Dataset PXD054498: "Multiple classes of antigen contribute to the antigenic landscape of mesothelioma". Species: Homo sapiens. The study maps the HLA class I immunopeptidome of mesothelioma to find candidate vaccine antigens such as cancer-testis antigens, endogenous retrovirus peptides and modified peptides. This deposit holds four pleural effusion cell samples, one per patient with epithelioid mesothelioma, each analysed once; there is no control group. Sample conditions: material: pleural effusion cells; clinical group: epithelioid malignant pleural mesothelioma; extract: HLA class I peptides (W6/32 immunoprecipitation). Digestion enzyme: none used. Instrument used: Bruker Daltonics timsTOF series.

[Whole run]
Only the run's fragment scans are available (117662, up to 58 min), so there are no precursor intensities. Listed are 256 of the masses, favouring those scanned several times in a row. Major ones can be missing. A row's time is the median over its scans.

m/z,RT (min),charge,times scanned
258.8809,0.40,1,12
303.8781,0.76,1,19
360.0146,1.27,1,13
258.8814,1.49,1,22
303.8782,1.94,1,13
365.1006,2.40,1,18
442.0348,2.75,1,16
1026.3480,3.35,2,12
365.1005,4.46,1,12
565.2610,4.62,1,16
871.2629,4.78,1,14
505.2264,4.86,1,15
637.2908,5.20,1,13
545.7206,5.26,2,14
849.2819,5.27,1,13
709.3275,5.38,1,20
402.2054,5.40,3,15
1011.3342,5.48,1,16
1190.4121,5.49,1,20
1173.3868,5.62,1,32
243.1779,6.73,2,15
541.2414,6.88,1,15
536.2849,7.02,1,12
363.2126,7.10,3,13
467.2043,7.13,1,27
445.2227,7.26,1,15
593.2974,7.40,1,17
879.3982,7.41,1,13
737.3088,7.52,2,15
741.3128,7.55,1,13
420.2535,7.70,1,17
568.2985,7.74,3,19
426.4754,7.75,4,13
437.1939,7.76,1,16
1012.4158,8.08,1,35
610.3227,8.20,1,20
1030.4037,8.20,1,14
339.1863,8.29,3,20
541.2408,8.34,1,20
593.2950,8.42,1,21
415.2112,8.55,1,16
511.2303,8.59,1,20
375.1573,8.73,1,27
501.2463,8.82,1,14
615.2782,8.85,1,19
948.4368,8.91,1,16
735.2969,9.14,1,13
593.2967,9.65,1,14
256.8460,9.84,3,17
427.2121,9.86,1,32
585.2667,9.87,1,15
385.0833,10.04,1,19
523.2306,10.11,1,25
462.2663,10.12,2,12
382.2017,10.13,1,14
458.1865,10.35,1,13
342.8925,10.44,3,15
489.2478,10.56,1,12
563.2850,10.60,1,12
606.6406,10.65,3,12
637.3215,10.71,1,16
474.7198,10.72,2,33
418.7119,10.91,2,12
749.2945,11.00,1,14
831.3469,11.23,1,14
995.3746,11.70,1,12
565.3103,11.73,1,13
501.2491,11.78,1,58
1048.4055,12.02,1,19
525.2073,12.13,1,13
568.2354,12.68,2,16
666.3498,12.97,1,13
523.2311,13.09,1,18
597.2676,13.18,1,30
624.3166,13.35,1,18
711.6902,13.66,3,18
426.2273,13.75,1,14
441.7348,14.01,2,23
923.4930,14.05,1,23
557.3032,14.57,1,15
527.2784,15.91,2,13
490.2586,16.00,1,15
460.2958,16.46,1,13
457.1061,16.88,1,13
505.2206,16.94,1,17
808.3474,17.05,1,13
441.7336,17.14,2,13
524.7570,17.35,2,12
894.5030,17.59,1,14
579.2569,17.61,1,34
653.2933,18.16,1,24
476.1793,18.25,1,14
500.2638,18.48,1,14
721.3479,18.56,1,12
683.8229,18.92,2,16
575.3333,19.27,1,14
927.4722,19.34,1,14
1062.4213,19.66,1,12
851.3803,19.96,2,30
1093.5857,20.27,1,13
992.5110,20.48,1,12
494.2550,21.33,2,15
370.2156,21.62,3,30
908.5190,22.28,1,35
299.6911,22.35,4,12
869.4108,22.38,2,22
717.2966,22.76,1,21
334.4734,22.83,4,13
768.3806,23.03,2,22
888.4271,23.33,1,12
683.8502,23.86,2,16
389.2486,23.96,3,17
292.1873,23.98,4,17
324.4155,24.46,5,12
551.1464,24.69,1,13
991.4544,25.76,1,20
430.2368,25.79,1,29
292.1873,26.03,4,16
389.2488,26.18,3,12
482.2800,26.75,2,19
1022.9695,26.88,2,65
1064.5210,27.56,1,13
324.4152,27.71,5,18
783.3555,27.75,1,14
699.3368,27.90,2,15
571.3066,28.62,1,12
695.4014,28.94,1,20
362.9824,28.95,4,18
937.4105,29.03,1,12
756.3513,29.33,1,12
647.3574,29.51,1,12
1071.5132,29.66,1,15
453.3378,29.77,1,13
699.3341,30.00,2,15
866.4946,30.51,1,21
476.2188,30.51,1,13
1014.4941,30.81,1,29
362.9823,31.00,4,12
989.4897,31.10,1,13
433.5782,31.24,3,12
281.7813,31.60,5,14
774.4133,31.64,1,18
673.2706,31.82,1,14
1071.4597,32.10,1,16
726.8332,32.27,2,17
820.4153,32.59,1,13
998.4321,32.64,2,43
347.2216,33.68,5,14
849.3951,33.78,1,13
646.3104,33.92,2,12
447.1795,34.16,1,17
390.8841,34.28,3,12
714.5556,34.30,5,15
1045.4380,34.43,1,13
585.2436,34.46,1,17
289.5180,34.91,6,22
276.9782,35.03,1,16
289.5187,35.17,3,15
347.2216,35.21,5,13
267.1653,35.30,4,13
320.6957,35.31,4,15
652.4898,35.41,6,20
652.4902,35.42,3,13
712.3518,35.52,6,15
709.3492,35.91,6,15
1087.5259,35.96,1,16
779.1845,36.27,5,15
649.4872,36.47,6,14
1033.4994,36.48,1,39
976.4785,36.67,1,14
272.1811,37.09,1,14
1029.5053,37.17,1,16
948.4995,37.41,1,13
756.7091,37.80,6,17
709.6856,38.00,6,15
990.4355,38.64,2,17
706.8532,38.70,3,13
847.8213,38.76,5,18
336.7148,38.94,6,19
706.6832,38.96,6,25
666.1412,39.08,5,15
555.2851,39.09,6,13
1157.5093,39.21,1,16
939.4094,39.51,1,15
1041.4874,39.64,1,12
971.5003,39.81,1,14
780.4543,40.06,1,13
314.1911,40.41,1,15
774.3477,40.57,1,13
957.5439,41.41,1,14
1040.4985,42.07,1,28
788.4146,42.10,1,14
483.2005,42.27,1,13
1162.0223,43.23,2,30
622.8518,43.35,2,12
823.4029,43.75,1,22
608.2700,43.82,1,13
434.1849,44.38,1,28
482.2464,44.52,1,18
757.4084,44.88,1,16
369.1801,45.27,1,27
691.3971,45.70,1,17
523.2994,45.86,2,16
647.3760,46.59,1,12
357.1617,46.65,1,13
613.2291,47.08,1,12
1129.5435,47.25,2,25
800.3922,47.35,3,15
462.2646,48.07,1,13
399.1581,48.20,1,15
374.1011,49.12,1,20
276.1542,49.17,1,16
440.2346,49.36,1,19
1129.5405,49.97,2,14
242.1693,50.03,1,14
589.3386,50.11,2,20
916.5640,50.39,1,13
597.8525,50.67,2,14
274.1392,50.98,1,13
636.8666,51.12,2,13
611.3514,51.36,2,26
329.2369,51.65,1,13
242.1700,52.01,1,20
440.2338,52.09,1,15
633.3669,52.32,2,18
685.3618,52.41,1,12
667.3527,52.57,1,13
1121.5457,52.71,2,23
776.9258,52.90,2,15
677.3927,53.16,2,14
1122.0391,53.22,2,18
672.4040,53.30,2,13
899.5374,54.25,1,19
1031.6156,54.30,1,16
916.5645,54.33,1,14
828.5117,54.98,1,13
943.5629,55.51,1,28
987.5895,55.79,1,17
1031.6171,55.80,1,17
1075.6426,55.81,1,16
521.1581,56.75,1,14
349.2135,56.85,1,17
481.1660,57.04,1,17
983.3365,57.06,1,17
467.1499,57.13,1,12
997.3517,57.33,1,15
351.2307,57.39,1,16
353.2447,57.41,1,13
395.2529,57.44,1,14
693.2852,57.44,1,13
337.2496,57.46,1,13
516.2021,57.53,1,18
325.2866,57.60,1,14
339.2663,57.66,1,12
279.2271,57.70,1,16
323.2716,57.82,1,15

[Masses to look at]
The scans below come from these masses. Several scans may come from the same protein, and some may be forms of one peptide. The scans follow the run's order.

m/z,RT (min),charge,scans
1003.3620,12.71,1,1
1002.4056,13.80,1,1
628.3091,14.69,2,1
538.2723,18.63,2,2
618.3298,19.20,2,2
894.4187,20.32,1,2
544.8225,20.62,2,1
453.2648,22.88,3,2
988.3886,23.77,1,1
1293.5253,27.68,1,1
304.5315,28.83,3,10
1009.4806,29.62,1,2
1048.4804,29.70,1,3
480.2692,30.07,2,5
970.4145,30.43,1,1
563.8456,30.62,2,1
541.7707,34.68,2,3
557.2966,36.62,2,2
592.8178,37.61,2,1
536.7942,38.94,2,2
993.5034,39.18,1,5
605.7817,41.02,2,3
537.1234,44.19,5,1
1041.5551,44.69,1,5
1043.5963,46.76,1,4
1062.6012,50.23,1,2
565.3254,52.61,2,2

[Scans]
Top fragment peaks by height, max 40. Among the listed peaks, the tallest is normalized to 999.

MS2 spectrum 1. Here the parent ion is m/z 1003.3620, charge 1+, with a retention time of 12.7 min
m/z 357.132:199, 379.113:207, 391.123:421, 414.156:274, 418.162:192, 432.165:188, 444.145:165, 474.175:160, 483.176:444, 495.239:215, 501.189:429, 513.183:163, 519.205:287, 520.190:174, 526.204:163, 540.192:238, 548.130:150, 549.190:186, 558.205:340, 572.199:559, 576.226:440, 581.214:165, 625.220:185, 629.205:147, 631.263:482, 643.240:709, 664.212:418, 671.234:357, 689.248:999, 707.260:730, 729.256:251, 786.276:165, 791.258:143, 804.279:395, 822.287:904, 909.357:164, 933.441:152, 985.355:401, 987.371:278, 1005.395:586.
Ion assignments: 391.123: SGMD internal; 414.156: b(5)-H2O; 432.165: b(5); 501.189: b(6)-H2O; 519.205: b(6); 558.205: b(7)-H2O; 572.199: y(5); 576.226: b(7); 625.220: y(6)-H2O; 643.240: y(6); 689.248: b(8)-H2O; 707.260: b(8); 804.279: b(9)-H2O; 822.287: b(9); 985.355: parent-H2O
Peptide call: GTDSASGMDY
Assignment confidence: 99%
Alternative assignments: nothing close
Source protein: Dipeptidyl peptidase 1 (CTSC, P53634)

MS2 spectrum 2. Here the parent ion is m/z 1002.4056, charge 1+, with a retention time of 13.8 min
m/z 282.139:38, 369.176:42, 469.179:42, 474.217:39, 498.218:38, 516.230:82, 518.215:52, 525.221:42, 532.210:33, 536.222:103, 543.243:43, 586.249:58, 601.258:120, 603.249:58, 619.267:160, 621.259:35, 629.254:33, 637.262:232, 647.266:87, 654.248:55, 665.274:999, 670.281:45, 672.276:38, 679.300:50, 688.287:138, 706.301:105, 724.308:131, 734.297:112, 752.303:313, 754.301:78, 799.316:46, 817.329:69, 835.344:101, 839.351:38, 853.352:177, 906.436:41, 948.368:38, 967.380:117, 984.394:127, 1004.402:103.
Ion assignments: 516.230: PTTSE internal; 518.215: b(5)-H2O; 536.222: b(5); 619.267: b(6)-H2O; 637.262: b(6); 647.266: y(6)-H2O; 665.274: y(6); 706.301: b(7)-H2O; 724.308: b(7); 734.297: y(7)-H2O; 752.303: y(7); 835.344: b(8)-H2O; 839.351: y(8); 853.352: b(8); 984.394: parent-H2O
Peptide call: YSSPTTSEM
Assignment confidence: 99%
Alternative assignments: nothing close
Source protein: Tetratricopeptide repeat protein 28 (TTC28, Q96AY4)

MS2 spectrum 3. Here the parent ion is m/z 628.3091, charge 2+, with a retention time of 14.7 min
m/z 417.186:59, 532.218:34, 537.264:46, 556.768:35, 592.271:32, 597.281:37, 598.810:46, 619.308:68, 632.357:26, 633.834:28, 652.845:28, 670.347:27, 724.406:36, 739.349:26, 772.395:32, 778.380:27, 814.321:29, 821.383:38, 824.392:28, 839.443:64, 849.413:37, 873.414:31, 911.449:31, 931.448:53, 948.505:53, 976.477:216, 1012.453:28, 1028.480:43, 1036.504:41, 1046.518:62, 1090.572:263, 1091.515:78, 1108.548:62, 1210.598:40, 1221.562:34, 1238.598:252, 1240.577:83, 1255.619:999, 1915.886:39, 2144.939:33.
Ion assignments: 417.186: y(3); 532.218: y(4); 537.264: b(8)-NH3^2; 619.308: parent-H2O^2; 724.406: b(5); 839.443: b(6); 948.505: a(7); 976.477: b(7); 1090.572: b(8); 1255.619: parent
Peptide call: RLYKYDHNF
Assignment confidence: 99%
Alternative assignments: nothing close
Source protein: Dipeptidyl peptidase 1 (CTSC, P53634)

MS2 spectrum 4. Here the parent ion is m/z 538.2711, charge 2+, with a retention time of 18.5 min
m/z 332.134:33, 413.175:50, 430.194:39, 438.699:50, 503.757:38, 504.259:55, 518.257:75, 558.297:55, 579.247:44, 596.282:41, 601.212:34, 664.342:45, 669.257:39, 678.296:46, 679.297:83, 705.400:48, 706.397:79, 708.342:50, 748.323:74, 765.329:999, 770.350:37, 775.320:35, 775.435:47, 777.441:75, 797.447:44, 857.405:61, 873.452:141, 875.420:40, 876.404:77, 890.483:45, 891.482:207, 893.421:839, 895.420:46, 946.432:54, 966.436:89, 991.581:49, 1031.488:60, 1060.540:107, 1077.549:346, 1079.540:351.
Ion assignments: -
Peptide call: no peptide assigned

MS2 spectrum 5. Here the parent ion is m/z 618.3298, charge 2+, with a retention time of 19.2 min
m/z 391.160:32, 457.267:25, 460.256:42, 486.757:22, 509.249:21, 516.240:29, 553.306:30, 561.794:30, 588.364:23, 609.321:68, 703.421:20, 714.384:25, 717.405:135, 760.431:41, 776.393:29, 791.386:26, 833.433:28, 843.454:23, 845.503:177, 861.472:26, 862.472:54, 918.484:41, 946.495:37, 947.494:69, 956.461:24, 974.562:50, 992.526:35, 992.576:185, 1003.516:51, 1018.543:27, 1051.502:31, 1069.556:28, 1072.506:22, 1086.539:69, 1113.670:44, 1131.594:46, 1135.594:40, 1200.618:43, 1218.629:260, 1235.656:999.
Ion assignments: 391.160: b(3); 588.364: y(6); 609.321: parent-H2O^2; 717.405: y(7); 776.393: b(6); 845.503: y(8); 946.495: b(8); 974.562: y(9)-H2O; 992.576: y(9); 1003.516: b(9); 1086.539: b(10)-H2O; 1235.656: parent
Peptide call: NEFKEKGIGTL
Assignment confidence: 99%
Alternative assignments: nothing close
Source protein: Nuclear pore complex protein Nup50 (NUP50, Q9UKX7)

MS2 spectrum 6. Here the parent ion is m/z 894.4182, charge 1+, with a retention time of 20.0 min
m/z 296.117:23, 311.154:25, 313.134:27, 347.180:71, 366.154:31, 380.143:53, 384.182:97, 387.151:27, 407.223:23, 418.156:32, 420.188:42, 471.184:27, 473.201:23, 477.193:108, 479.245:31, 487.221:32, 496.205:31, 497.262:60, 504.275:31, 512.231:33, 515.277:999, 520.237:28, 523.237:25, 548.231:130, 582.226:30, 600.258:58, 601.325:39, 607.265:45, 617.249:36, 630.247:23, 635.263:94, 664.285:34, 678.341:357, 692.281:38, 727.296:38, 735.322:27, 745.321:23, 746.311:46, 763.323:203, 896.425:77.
Ion assignments: 380.143: b(3); 384.182: PASGA internal; 477.193: b(4); 497.262: y(6)-H2O; 515.277: y(6); 520.237: a(5); 548.231: b(5); 607.265: a(6); 617.249: b(6)-H2O; 635.263: b(6); 664.285: a(7); 678.341: y(7); 692.281: b(7); 735.322: a(8); 745.321: b(8)-H2O; 763.323: b(8)
Peptide call: SEYPASGAL
Assignment confidence: 99%
Alternative assignments: nothing close
Source protein: Pleckstrin homology-like domain family B member 1 (PHLDB1, Q86UU1)

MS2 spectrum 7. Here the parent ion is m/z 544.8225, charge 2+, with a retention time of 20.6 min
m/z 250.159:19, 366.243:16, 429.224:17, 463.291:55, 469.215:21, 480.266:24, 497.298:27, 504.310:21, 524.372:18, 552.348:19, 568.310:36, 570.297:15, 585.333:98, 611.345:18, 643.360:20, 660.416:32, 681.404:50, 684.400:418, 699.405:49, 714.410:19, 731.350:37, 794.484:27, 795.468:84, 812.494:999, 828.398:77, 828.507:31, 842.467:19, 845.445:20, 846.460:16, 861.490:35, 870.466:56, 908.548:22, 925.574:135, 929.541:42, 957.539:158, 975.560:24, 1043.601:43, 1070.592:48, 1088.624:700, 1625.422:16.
Ion assignments: 429.224: y(4); 463.291: y(8)^2; 504.310: b(4); 568.310: y(5)-NH3; 585.333: y(5); 660.416: b(5); 684.400: y(6); 794.484: y(7)-H2O; 795.468: y(7)-NH3; 812.494: y(7); 828.507: b(7); 908.548: y(8)-NH3; 925.574: y(8); 929.541: a(8); 957.539: b(8); 1088.624: parent
Peptide call: YIKVRPAEL
Assignment confidence: 99%
Alternative assignments: nothing close
Source protein: Band 4.1-like protein 2 (EPB41L2, O43491)

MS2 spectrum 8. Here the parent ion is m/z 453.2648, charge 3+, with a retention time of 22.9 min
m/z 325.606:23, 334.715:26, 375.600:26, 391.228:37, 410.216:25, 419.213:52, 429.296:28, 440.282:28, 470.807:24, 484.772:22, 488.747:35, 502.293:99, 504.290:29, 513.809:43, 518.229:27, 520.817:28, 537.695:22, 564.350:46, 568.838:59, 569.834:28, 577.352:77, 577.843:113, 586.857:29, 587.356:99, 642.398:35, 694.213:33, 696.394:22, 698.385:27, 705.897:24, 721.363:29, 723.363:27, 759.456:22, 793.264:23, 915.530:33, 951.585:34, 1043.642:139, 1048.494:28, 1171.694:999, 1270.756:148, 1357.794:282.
Ion assignments: 419.213: y(3); 513.809: y(8)-NH3^2; 520.817: b(9)^2; 568.838: b(10)-NH3^2; 577.352: b(10)^2; 577.843: y(9)-NH3^2; 759.456: y(6); 915.530: y(7); 1043.642: y(8); 1171.694: y(9); 1270.756: y(10); 1357.794: parent
Peptide call: SVQKRAIRTLW
Assignment confidence: 90%
Alternative assignments: nothing close
Source protein: Phosphoglycerate mutase 1 (PGAM1, P18669)

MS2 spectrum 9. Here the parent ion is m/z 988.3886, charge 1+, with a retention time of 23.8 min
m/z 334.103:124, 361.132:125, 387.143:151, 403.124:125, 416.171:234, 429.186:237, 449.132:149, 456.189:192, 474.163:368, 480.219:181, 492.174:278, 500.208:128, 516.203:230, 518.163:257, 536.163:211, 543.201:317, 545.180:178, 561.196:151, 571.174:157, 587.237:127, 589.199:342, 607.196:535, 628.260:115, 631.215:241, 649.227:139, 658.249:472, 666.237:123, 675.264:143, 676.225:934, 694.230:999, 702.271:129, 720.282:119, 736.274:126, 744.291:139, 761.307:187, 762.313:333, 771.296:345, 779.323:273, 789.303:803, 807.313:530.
Ion assignments: 334.103: DSM internal; 361.132: b(4); 449.132: DSMD internal; 474.163: b(5)-H2O; 492.174: b(5); 607.196: b(6); 628.260: y(5); 666.237: a(7); 676.225: b(7)-H2O; 694.230: b(7); 779.323: a(8); 789.303: b(8)-H2O; 807.313: b(8)
Peptide call: ASDSMDSLY
Assignment confidence: 99%
Alternative assignments: nothing close
Source protein: SAM domain-containing protein SAMSN-1 (SAMSN1, Q9NSI8)

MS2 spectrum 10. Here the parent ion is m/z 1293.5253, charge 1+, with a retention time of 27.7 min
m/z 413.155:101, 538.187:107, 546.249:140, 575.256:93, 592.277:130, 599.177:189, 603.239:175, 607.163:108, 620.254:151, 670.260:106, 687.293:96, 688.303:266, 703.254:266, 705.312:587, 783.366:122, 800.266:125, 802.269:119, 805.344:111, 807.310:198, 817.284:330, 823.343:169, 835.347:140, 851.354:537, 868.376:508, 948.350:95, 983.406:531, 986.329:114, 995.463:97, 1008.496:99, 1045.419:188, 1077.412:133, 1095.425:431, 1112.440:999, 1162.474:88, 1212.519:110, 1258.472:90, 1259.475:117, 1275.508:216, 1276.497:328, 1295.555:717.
Ion assignments: 687.293: b(6)-H2O; 688.303: b(6)-NH3; 703.254: y(5); 705.312: b(6); 800.266: y(6)-NH3; 817.284: y(6); 851.354: b(7)-NH3; 868.376: b(7); 983.406: b(8); 1045.419: y(8); 1095.425: b(9)-NH3; 1112.440: b(9); 1275.508: parent-H2O; 1276.497: parent-NH3
Peptide call: FTDLNNYDEY
Assignment confidence: 99%
Alternative assignments: nothing close
Source protein: Semaphorin-5A (SEMA5A, Q13591)

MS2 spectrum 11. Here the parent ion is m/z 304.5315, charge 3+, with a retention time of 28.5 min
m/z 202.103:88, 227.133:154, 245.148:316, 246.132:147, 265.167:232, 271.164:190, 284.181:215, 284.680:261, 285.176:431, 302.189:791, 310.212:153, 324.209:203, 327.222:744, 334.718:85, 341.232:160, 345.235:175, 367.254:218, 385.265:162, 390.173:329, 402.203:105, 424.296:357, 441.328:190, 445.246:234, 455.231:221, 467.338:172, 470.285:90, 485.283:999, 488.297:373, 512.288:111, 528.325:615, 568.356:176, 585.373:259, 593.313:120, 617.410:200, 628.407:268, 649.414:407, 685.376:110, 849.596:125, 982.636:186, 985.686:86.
Ion assignments: -
Peptide call: no peptide assigned

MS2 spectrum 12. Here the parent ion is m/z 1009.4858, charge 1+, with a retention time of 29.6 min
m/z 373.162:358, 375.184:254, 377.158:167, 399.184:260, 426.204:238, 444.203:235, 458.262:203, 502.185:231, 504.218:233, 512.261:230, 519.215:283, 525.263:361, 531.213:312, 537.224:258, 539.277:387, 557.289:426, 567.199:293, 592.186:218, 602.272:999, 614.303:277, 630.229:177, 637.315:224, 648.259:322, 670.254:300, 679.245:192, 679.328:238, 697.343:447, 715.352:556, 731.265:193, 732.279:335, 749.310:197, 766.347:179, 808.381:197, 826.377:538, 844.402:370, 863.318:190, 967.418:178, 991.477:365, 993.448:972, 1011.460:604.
Ion assignments: 373.162: b(4); 539.277: b(6)-H2O; 557.289: b(6); 614.303: b(7); 637.315: y(6); 697.343: b(8)-H2O; 715.352: b(8); 766.347: y(7); 826.377: b(9)-H2O; 844.402: b(9); 991.477: parent-H2O
Peptide call: ATAELAGTEF
Assignment confidence: 99%
Alternative assignments: nothing close
Source protein: Large subunit GTPase 1 homolog (LSG1, Q9H089)

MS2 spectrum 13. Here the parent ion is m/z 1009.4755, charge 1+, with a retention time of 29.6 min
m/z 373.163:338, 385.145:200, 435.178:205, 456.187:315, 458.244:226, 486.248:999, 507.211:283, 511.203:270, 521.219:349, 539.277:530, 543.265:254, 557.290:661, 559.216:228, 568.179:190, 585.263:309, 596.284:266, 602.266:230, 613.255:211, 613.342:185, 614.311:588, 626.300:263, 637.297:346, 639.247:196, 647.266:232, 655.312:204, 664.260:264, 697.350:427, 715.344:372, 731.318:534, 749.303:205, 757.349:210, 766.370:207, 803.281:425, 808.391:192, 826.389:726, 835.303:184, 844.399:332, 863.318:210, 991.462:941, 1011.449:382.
Same precursor as scan 12 and at about the same time. Shared peaks include scan 12's b(4), b(6), b(7), b(8) and b(9).
Ion assignments: 373.163: b(4); 435.178: y(4)-H2O; 486.248: b(5); 539.277: b(6)-H2O; 557.290: b(6); 596.284: b(7)-H2O; 614.311: b(7); 637.297: y(6); 697.350: b(8)-H2O; 715.344: b(8); 766.370: y(7); 826.389: b(9)-H2O; 844.399: b(9); 991.462: parent-H2O
Peptide call: ATAELAGTEF
Assignment confidence: 99%
Alternative assignments: nothing close
Source protein: Large subunit GTPase 1 homolog (LSG1, Q9H089)

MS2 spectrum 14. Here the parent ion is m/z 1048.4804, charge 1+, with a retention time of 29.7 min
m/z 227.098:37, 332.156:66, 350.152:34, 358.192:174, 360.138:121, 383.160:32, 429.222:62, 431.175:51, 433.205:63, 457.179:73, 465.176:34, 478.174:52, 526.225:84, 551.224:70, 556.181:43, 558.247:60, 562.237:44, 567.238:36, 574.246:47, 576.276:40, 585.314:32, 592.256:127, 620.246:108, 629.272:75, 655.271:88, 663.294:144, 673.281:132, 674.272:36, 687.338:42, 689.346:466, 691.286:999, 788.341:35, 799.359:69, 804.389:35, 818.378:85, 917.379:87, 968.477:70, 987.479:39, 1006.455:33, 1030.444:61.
Ion assignments: 227.098: EP internal; 332.156: PYA internal; 358.192: y(3); 360.138: b(3); 429.222: y(4); 457.179: b(4); 558.247: PYAPE internal; 592.256: a(5); 620.246: b(5); 663.294: a(6); 673.281: b(6)-H2O; 689.346: y(6); 691.286: b(6); 788.341: b(7); 818.378: y(7); 917.379: b(8); 1030.444: parent-H2O
Peptide call: TEEPYAPEL
Assignment confidence: 99%
Alternative assignments: nothing close
Source protein: Molybdate-anion transporter (MFSD5, Q6N075)

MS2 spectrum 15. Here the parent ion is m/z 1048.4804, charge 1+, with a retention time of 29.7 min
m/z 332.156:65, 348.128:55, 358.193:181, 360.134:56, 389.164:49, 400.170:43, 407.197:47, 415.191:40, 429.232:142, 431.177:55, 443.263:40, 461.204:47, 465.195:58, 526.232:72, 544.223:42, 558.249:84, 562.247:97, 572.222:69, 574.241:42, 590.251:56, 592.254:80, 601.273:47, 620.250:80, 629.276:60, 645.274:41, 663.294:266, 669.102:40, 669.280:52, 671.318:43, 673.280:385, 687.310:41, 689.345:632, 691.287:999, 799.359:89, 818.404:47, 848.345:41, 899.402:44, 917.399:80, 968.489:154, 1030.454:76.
The same precursor as scan 14 and at about the same time. Recurring here: scan 14's b(3), b(5), b(6), b(8), y(3), y(4) and y(6).
Ion assignments: 332.156: PYA internal; 358.193: y(3); 360.134: b(3); 429.232: y(4); 461.204: EPYA internal; 558.249: PYAPE internal; 592.254: a(5); 620.250: b(5); 663.294: a(6); 673.280: b(6)-H2O; 689.345: y(6); 691.287: b(6); 917.399: b(8); 1030.454: parent-H2O
Peptide call: TEEPYAPEL
Assignment confidence: 99%
Alternative assignments: nothing close
Source protein: Molybdate-anion transporter (MFSD5, Q6N075)

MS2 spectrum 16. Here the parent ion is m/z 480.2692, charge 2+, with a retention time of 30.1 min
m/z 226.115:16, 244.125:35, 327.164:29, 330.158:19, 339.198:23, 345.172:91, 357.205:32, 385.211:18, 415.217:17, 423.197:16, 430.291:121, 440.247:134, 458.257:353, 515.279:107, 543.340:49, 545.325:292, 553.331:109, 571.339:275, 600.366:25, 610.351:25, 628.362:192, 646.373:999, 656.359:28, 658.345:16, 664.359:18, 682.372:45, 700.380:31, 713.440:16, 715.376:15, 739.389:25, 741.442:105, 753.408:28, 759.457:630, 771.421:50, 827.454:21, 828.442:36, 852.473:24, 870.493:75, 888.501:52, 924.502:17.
Ion assignments: 244.125: DK internal; 327.164: TDK-H2O internal; 345.172: TDK internal; 415.217: b(4); 458.257: ITDK internal; 545.325: y(5); 628.362: y(6)-H2O; 646.373: y(6); 741.442: y(7)-H2O; 753.408: b(7)-H2O; 759.457: y(7); 771.421: b(7); 828.442: b(8); 870.493: y(8)-H2O; 888.501: y(8)
Peptide call: AEITDKLGL
Assignment confidence: 99%
Alternative assignments: nothing close
Source protein: ADP-ribosylation factor 1 (ARF1, P84077) (or a close relative)

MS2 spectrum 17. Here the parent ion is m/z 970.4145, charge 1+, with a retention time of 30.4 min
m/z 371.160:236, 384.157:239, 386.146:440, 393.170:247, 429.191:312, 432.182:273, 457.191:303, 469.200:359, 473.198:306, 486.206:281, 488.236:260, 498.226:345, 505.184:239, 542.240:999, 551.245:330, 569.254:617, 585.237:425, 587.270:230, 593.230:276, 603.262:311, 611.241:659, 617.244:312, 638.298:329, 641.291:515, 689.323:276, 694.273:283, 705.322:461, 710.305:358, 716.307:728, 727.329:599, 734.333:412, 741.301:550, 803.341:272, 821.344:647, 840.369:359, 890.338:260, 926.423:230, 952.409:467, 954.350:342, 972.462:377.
Ion assignments: 384.157: y(3); 393.170: GTFS internal; 429.191: b(4); 486.206: b(5); 542.240: y(5); 569.254: b(6)-H2O; 587.270: b(6); 641.291: y(6); 716.307: b(7)-H2O; 734.333: b(7); 803.341: b(8)-H2O; 821.344: b(8); 952.409: parent-H2O
Peptide call: AEEVGTFSM
Assignment confidence: 99%
Alternative assignments: nothing close
Source protein: Nuclear pore complex protein Nup50 (NUP50, Q9UKX7)

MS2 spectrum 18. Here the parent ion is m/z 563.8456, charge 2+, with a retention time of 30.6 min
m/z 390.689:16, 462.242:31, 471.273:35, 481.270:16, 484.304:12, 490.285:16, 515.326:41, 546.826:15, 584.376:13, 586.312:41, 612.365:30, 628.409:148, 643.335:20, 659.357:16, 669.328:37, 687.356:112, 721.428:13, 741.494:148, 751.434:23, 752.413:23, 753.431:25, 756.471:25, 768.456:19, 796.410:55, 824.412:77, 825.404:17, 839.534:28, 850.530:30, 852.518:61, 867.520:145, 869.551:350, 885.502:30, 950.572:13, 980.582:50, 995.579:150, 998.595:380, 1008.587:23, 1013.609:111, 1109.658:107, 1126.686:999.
Ion assignments: 481.270: b(4)-H2O; 515.326: y(4); 584.376: a(5); 612.365: b(5); 628.409: y(5); 741.494: y(6); 751.434: b(6)-NH3; 768.456: b(6); 839.534: a(7); 852.518: y(7)-NH3; 867.520: b(7); 869.551: y(7); 980.582: y(8)-H2O; 995.579: b(8); 998.595: y(8); 1126.686: parent
Peptide call: KEQLLRVQL
Assignment confidence: 99%
Alternative assignments: nothing close
Source protein: General vesicular transport factor p115 (USO1, O60763)

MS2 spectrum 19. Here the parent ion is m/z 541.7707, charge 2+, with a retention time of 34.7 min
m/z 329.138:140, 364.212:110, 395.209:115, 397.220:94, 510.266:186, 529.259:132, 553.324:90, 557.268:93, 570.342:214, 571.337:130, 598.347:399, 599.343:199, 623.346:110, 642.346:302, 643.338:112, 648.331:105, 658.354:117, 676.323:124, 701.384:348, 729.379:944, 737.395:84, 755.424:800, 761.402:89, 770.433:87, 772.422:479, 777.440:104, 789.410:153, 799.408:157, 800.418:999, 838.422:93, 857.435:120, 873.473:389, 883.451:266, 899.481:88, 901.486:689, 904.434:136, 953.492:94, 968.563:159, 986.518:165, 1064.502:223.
Ion assignments: -
Peptide call: no peptide assigned

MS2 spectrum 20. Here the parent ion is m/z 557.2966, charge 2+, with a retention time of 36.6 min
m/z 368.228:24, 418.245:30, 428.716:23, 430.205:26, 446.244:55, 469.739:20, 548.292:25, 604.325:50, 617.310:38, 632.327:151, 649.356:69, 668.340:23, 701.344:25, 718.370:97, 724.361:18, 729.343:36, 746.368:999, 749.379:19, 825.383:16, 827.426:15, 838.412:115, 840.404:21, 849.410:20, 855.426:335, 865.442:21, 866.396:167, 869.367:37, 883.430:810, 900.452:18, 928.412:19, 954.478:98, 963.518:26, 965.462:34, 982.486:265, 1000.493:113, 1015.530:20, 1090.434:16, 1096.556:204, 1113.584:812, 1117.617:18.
Ion assignments: 368.228: y(3); 446.244: b(4); 548.292: parent-H2O^2; 604.325: a(5); 632.327: b(5); 668.340: y(5); 718.370: a(6); 729.343: b(6)-NH3; 746.368: b(6); 855.426: a(7); 866.396: b(7)-NH3; 883.430: b(7); 965.462: b(8)-NH3; 982.486: b(8); 1113.584: parent
Peptide call: RAAFWNHVL
Assignment confidence: 99%
Alternative assignments: nothing close
Source protein: Molybdate-anion transporter (MFSD5, Q6N075)

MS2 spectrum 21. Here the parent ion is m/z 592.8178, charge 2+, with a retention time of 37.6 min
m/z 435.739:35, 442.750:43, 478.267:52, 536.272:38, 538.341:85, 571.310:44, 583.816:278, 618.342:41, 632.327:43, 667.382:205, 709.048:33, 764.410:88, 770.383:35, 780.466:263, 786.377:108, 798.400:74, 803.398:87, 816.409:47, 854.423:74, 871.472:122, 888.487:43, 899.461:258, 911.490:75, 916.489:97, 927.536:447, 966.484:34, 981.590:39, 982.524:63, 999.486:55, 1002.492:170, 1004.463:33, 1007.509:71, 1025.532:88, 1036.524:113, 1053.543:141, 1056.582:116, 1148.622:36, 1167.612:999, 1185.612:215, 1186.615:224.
Ion assignments: 538.341: y(4); 583.816: parent-H2O^2; 667.382: y(5); 780.466: y(6); 786.377: b(6)-NH3; 803.398: b(6); 888.487: a(7); 899.461: b(7)-NH3; 916.489: b(7); 927.536: y(7); 1025.532: a(8); 1036.524: b(8)-NH3; 1053.543: b(8); 1056.582: y(8)
Peptide call: QEFLERIHL
Assignment confidence: 99%
Alternative assignments: nothing close
Source protein: SAM domain-containing protein SAMSN-1 (SAMSN1, Q9NSI8)

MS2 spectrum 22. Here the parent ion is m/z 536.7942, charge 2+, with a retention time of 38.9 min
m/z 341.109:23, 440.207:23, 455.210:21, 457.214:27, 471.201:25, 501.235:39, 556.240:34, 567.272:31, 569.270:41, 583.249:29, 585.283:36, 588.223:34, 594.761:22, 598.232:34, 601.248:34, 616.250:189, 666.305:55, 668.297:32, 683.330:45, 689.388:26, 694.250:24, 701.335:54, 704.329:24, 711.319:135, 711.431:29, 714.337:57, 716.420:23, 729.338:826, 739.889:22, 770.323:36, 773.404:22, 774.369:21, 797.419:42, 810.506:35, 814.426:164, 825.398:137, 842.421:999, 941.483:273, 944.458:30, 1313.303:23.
Ion assignments: 501.235: b(4); 598.232: b(5)-H2O; 616.250: b(5); 701.335: a(6); 711.319: b(6)-H2O; 729.338: b(6); 797.419: y(7)-H2O; 814.426: a(7); 825.398: b(7)-NH3; 842.421: b(7); 941.483: b(8)
Peptide call: KEQDDLLVL
Assignment confidence: 99%
Alternative assignments: nothing close
Source protein: General vesicular transport factor p115 (USO1, O60763)

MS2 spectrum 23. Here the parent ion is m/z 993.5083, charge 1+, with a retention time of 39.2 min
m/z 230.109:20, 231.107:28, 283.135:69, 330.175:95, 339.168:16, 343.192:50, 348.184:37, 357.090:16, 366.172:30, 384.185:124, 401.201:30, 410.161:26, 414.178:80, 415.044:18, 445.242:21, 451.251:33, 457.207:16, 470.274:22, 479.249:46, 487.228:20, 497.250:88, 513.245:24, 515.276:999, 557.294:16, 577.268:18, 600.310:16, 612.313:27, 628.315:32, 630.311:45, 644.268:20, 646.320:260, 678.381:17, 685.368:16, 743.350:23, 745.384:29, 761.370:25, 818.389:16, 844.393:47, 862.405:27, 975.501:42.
Ion assignments: 230.109: QT internal; 283.135: PGQ internal; 343.192: y(3)-H2O; 348.184: b(3); 384.185: PGQT internal; 401.201: y(4)-NH3; 414.178: MPGQ internal; 515.276: y(5); 628.315: y(6)-H2O; 646.320: y(6); 743.350: b(7)-H2O; 745.384: y(7); 761.370: b(7); 844.393: b(8)-H2O; 862.405: b(8); 975.501: parent-H2O
Peptide call: FTVMPGQTL
Assignment confidence: 99%
Alternative assignments: nothing close
Source protein: ATP-binding cassette sub-family B member 6 (ABCB6, Q9NP58)

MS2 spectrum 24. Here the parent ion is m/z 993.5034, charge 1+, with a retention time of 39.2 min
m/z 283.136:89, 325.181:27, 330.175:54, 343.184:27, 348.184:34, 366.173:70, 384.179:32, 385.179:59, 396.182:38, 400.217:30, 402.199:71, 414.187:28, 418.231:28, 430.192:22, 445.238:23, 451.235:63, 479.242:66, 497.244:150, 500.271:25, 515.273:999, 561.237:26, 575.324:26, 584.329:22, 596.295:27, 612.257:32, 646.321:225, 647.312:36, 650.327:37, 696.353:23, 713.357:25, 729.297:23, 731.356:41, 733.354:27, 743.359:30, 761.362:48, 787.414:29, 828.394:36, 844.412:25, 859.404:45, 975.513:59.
Same precursor as scan 23 and at about the same time. The peaks in common include that scan's b(3), b(7), y(5) and y(6).
Ion assignments: 283.136: PGQ internal; 348.184: b(3); 400.217: y(4)-H2O; 418.231: y(4); 451.235: a(4); 479.242: b(4); 515.273: y(5); 646.321: y(6); 743.359: b(7)-H2O; 761.362: b(7); 844.412: b(8)-H2O; 975.513: parent-H2O
Peptide call: FTVMPGQTL
Assignment confidence: 99%
Alternative assignments: nothing close
Source protein: ATP-binding cassette sub-family B member 6 (ABCB6, Q9NP58)

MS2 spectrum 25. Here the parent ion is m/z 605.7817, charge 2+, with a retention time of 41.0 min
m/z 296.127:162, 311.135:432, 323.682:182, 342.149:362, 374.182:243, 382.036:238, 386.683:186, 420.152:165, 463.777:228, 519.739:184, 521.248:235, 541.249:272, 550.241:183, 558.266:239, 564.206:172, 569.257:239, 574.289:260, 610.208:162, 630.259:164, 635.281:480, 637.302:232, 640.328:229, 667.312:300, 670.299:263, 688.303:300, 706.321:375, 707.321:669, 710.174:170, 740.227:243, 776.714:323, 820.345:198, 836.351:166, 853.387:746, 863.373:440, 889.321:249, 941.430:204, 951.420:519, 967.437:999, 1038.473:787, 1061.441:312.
Ion assignments: 374.182: y(3); 519.739: y(9)^2; 521.248: y(4); 558.266: b(6)-H2O; 635.281: y(5); 706.321: y(6); 820.345: b(8)-NH3; 836.351: y(7)-NH3; 853.387: y(7); 967.437: y(8); 1038.473: y(9)
Peptide call: ATANFANFAHF
Assignment confidence: 99%
Alternative assignments: nothing close
Source protein: Arf-GAP domain and FG repeat-containing protein 1 (AGFG1, P52594)

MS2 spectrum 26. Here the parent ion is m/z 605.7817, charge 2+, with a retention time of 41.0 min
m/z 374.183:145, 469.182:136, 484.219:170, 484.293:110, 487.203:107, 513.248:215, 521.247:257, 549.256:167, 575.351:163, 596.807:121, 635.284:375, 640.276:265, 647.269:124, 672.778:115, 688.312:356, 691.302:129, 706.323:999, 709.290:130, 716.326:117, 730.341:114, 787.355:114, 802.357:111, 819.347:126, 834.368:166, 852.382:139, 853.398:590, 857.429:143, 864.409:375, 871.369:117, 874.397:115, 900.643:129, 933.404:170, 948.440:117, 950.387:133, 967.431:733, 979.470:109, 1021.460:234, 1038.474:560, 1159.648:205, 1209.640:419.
Same precursor as scan 25 and at about the same time. Recurring here: scan 25's y(3), y(4), y(5), y(6), y(7), y(8) and y(9).
Ion assignments: 374.183: y(3); 484.219: y(8)^2; 521.247: y(4); 635.284: y(5); 706.323: y(6); 853.398: y(7); 950.387: y(8)-NH3; 967.431: y(8); 1021.460: y(9)-NH3; 1038.474: y(9)
Peptide call: ATANFANFAHF
Assignment confidence: 99%
Alternative assignments: nothing close
Source protein: Arf-GAP domain and FG repeat-containing protein 1 (AGFG1, P52594)

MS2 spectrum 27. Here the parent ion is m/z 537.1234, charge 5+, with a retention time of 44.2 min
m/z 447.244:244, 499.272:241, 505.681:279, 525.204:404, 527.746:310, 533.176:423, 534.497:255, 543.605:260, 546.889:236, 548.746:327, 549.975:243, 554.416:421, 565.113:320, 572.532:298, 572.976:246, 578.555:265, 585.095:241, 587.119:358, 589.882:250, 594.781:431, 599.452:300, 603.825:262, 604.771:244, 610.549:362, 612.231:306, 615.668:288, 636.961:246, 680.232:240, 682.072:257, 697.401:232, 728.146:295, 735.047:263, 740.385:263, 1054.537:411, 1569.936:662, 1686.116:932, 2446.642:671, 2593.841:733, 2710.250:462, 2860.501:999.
Ion assignments: -
Peptide call: unknown

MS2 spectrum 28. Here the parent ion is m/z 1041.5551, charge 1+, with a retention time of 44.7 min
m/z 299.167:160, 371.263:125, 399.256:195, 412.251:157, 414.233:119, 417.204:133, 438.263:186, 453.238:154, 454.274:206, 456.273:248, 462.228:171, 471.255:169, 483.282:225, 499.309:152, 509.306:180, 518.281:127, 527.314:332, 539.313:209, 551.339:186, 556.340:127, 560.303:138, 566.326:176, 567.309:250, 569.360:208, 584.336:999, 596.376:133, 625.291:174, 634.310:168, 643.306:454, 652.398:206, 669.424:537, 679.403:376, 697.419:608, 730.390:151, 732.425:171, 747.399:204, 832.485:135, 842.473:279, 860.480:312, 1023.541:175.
Ion assignments: 299.167: LQG internal; 371.263: a(4); 399.256: b(4); 412.251: LQGL internal; 414.233: TALQ internal; 462.228: QGLY internal; 509.306: b(5)-H2O; 527.314: b(5); 556.340: a(6); 566.326: b(6)-H2O; 567.309: b(6)-NH3; 584.336: b(6); 643.306: y(5); 669.424: a(7); 679.403: b(7)-H2O; 697.419: b(7); 832.485: a(8); 842.473: b(8)-H2O; 860.480: b(8); 1023.541: parent-H2O
Peptide call: LTALQGLYY
Assignment confidence: 95%
Alternative assignments: nothing close
Source protein: Cohesin subunit SA-2 (STAG2, Q8N3U4)

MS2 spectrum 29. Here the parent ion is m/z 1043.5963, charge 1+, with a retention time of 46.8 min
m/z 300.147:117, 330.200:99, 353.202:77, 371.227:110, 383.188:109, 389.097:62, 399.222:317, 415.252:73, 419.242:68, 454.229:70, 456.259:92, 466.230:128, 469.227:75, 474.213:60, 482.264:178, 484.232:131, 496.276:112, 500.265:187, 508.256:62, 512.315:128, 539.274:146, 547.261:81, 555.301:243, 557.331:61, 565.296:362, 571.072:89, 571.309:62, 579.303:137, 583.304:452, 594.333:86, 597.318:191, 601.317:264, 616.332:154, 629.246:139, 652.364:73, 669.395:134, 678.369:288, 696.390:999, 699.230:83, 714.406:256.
Ion assignments: 300.147: b(3); 330.200: y(3); 371.227: a(4); 399.222: b(4); 415.252: IVTT internal; 482.264: b(5)-H2O; 500.265: b(5); 583.304: b(6)-H2O; 601.317: b(6); 696.390: b(7)-H2O; 714.406: b(7)
Peptide call: GEIVTTIPTI
Assignment confidence: 99%
Alternative assignments: nothing close
Source protein: ADP-ribosylation factor 1 (ARF1, P84077) (or a close relative)

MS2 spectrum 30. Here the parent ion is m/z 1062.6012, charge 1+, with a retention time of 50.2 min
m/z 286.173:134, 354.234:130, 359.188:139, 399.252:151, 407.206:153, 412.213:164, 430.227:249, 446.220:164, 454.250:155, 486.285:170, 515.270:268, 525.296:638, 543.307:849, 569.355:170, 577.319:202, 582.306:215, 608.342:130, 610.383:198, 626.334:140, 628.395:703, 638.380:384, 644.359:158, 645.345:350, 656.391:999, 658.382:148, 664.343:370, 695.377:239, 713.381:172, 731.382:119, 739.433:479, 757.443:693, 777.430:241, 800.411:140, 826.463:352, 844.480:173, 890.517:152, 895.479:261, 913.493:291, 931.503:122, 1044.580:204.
Ion assignments: 286.173: b(3); 359.188: SGIT internal; 399.252: b(4); 407.206: y(4); 486.285: b(5); 525.296: b(6)-H2O; 543.307: b(6); 577.319: y(6); 628.395: a(7); 638.380: b(7)-H2O; 656.391: b(7); 664.343: y(7); 739.433: b(8)-H2O; 757.443: b(8); 777.430: y(8); 826.463: b(9)-H2O; 844.480: b(9); 890.517: y(9); 913.493: b(10)-H2O; 931.503: b(10); 1044.580: parent-H2O
Peptide call: TAILSGITSSL
Assignment confidence: 99%
Alternative assignments: nothing close
Source protein: Aquaporin-1 (AQP1, P29972)

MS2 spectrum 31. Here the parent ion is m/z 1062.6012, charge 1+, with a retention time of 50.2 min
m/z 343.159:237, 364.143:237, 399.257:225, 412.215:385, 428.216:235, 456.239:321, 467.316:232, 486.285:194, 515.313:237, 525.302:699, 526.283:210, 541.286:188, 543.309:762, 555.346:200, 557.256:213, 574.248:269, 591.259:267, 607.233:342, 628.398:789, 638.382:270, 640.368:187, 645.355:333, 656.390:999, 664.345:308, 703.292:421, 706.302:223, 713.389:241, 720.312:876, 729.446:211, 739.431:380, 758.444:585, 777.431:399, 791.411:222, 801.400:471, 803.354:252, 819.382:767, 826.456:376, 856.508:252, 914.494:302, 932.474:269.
The same precursor as scan 30 and at about the same time. The peaks in common include that scan's b(4), b(5), b(6), b(7), y(7) and y(8).
Ion assignments: 399.257: b(4); 486.285: b(5); 515.313: a(6); 525.302: b(6)-H2O; 543.309: b(6); 628.398: a(7); 638.382: b(7)-H2O; 656.390: b(7); 664.345: y(7); 739.431: b(8)-H2O; 777.431: y(8); 826.456: b(9)-H2O
Peptide call: TAILSGITSSL
Assignment confidence: 99%
Alternative assignments: nothing close
Source protein: Aquaporin-1 (AQP1, P29972)

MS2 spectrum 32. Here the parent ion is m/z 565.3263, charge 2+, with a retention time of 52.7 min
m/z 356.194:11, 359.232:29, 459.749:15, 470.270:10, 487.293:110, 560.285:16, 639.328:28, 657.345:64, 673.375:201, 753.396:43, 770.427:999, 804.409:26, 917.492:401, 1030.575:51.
Ion assignments: 359.232: y(3); 470.270: y(4)-NH3; 487.293: y(4); 639.328: PWQAR internal; 673.375: y(5); 753.396: b(6)-H2O; 770.427: y(6); 917.492: y(7); 1030.575: y(8)
Peptide call: VLFPWQARL
Assignment confidence: 99%
Alternative assignments: nothing close
Source protein: Polymerase delta-interacting protein 2 (POLDIP2, Q9Y2S7)

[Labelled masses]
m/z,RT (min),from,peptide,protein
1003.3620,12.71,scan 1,GTDSASGMDY,CTSC
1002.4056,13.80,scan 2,YSSPTTSEM,TTC28
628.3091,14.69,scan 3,RLYKYDHNF,CTSC
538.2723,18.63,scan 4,unknown,-
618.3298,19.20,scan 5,NEFKEKGIGTL,NUP50
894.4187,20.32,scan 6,SEYPASGAL,PHLDB1
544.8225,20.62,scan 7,YIKVRPAEL,EPB41L2
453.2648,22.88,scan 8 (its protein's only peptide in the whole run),SVQKRAIRTLW,PGAM1 (rests on one peptide)
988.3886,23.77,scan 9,ASDSMDSLY,SAMSN1
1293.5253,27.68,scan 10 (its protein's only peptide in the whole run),FTDLNNYDEY,SEMA5A (rests on one peptide)
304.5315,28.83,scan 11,unknown,-
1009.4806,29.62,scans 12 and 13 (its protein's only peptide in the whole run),ATAELAGTEF,LSG1 (rests on one peptide)
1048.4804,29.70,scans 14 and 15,TEEPYAPEL,MFSD5
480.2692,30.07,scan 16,AEITDKLGL,ARF1 (or a close relative)
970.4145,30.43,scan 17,AEEVGTFSM,NUP50
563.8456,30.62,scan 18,KEQLLRVQL,USO1
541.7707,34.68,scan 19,unknown,-
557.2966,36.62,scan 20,RAAFWNHVL,MFSD5
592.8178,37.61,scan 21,QEFLERIHL,SAMSN1
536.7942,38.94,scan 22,KEQDDLLVL,USO1
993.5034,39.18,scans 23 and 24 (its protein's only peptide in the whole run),FTVMPGQTL,ABCB6 (rests on one peptide)
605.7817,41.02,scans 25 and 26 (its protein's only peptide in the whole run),ATANFANFAHF,AGFG1 (rests on one peptide)
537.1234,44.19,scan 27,unknown,-
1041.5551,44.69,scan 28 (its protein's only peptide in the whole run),LTALQGLYY,STAG2 (rests on one peptide)
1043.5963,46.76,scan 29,GEIVTTIPTI,ARF1 (or a close relative)
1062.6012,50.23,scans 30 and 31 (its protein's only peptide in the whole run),TAILSGITSSL,AQP1 (rests on one peptide)
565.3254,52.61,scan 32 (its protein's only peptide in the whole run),VLFPWQARL,POLDIP2 (rests on one peptide)

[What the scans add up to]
- Scans 1 and 3: 2 peptides of Dipeptidyl peptidase 1 (CTSC, P53634). These scans cover residues 166-174 and 413-422 of its 463 residues.
- Scans 5 and 17: 2 peptides of Nuclear pore complex protein Nup50 (NUP50, Q9UKX7). These scans cover residues 21-29 and 371-381 of its 468 residues.
- Scans 9 and 21: 2 peptides of SAM domain-containing protein SAMSN-1 (SAMSN1, Q9NSI8). These scans cover residues 122-130 and 247-255 of its 373 residues.
- Scans 14, 15 and 20: 2 peptides of Molybdate-anion transporter (MFSD5, Q6N075). These scans cover residues 173-181 and 442-450 of its 450 residues.
- Scans 16 and 29: 2 peptides of ADP-ribosylation factor 1 (ARF1, P84077). These scans cover residues 40-49 and 137-145 of its 181 residues. Each could also come from a close relative.
- Scans 18 and 22: 2 peptides of General vesicular transport factor p115 (USO1, O60763). These scans cover residues 455-463 and 904-912 of its 962 residues.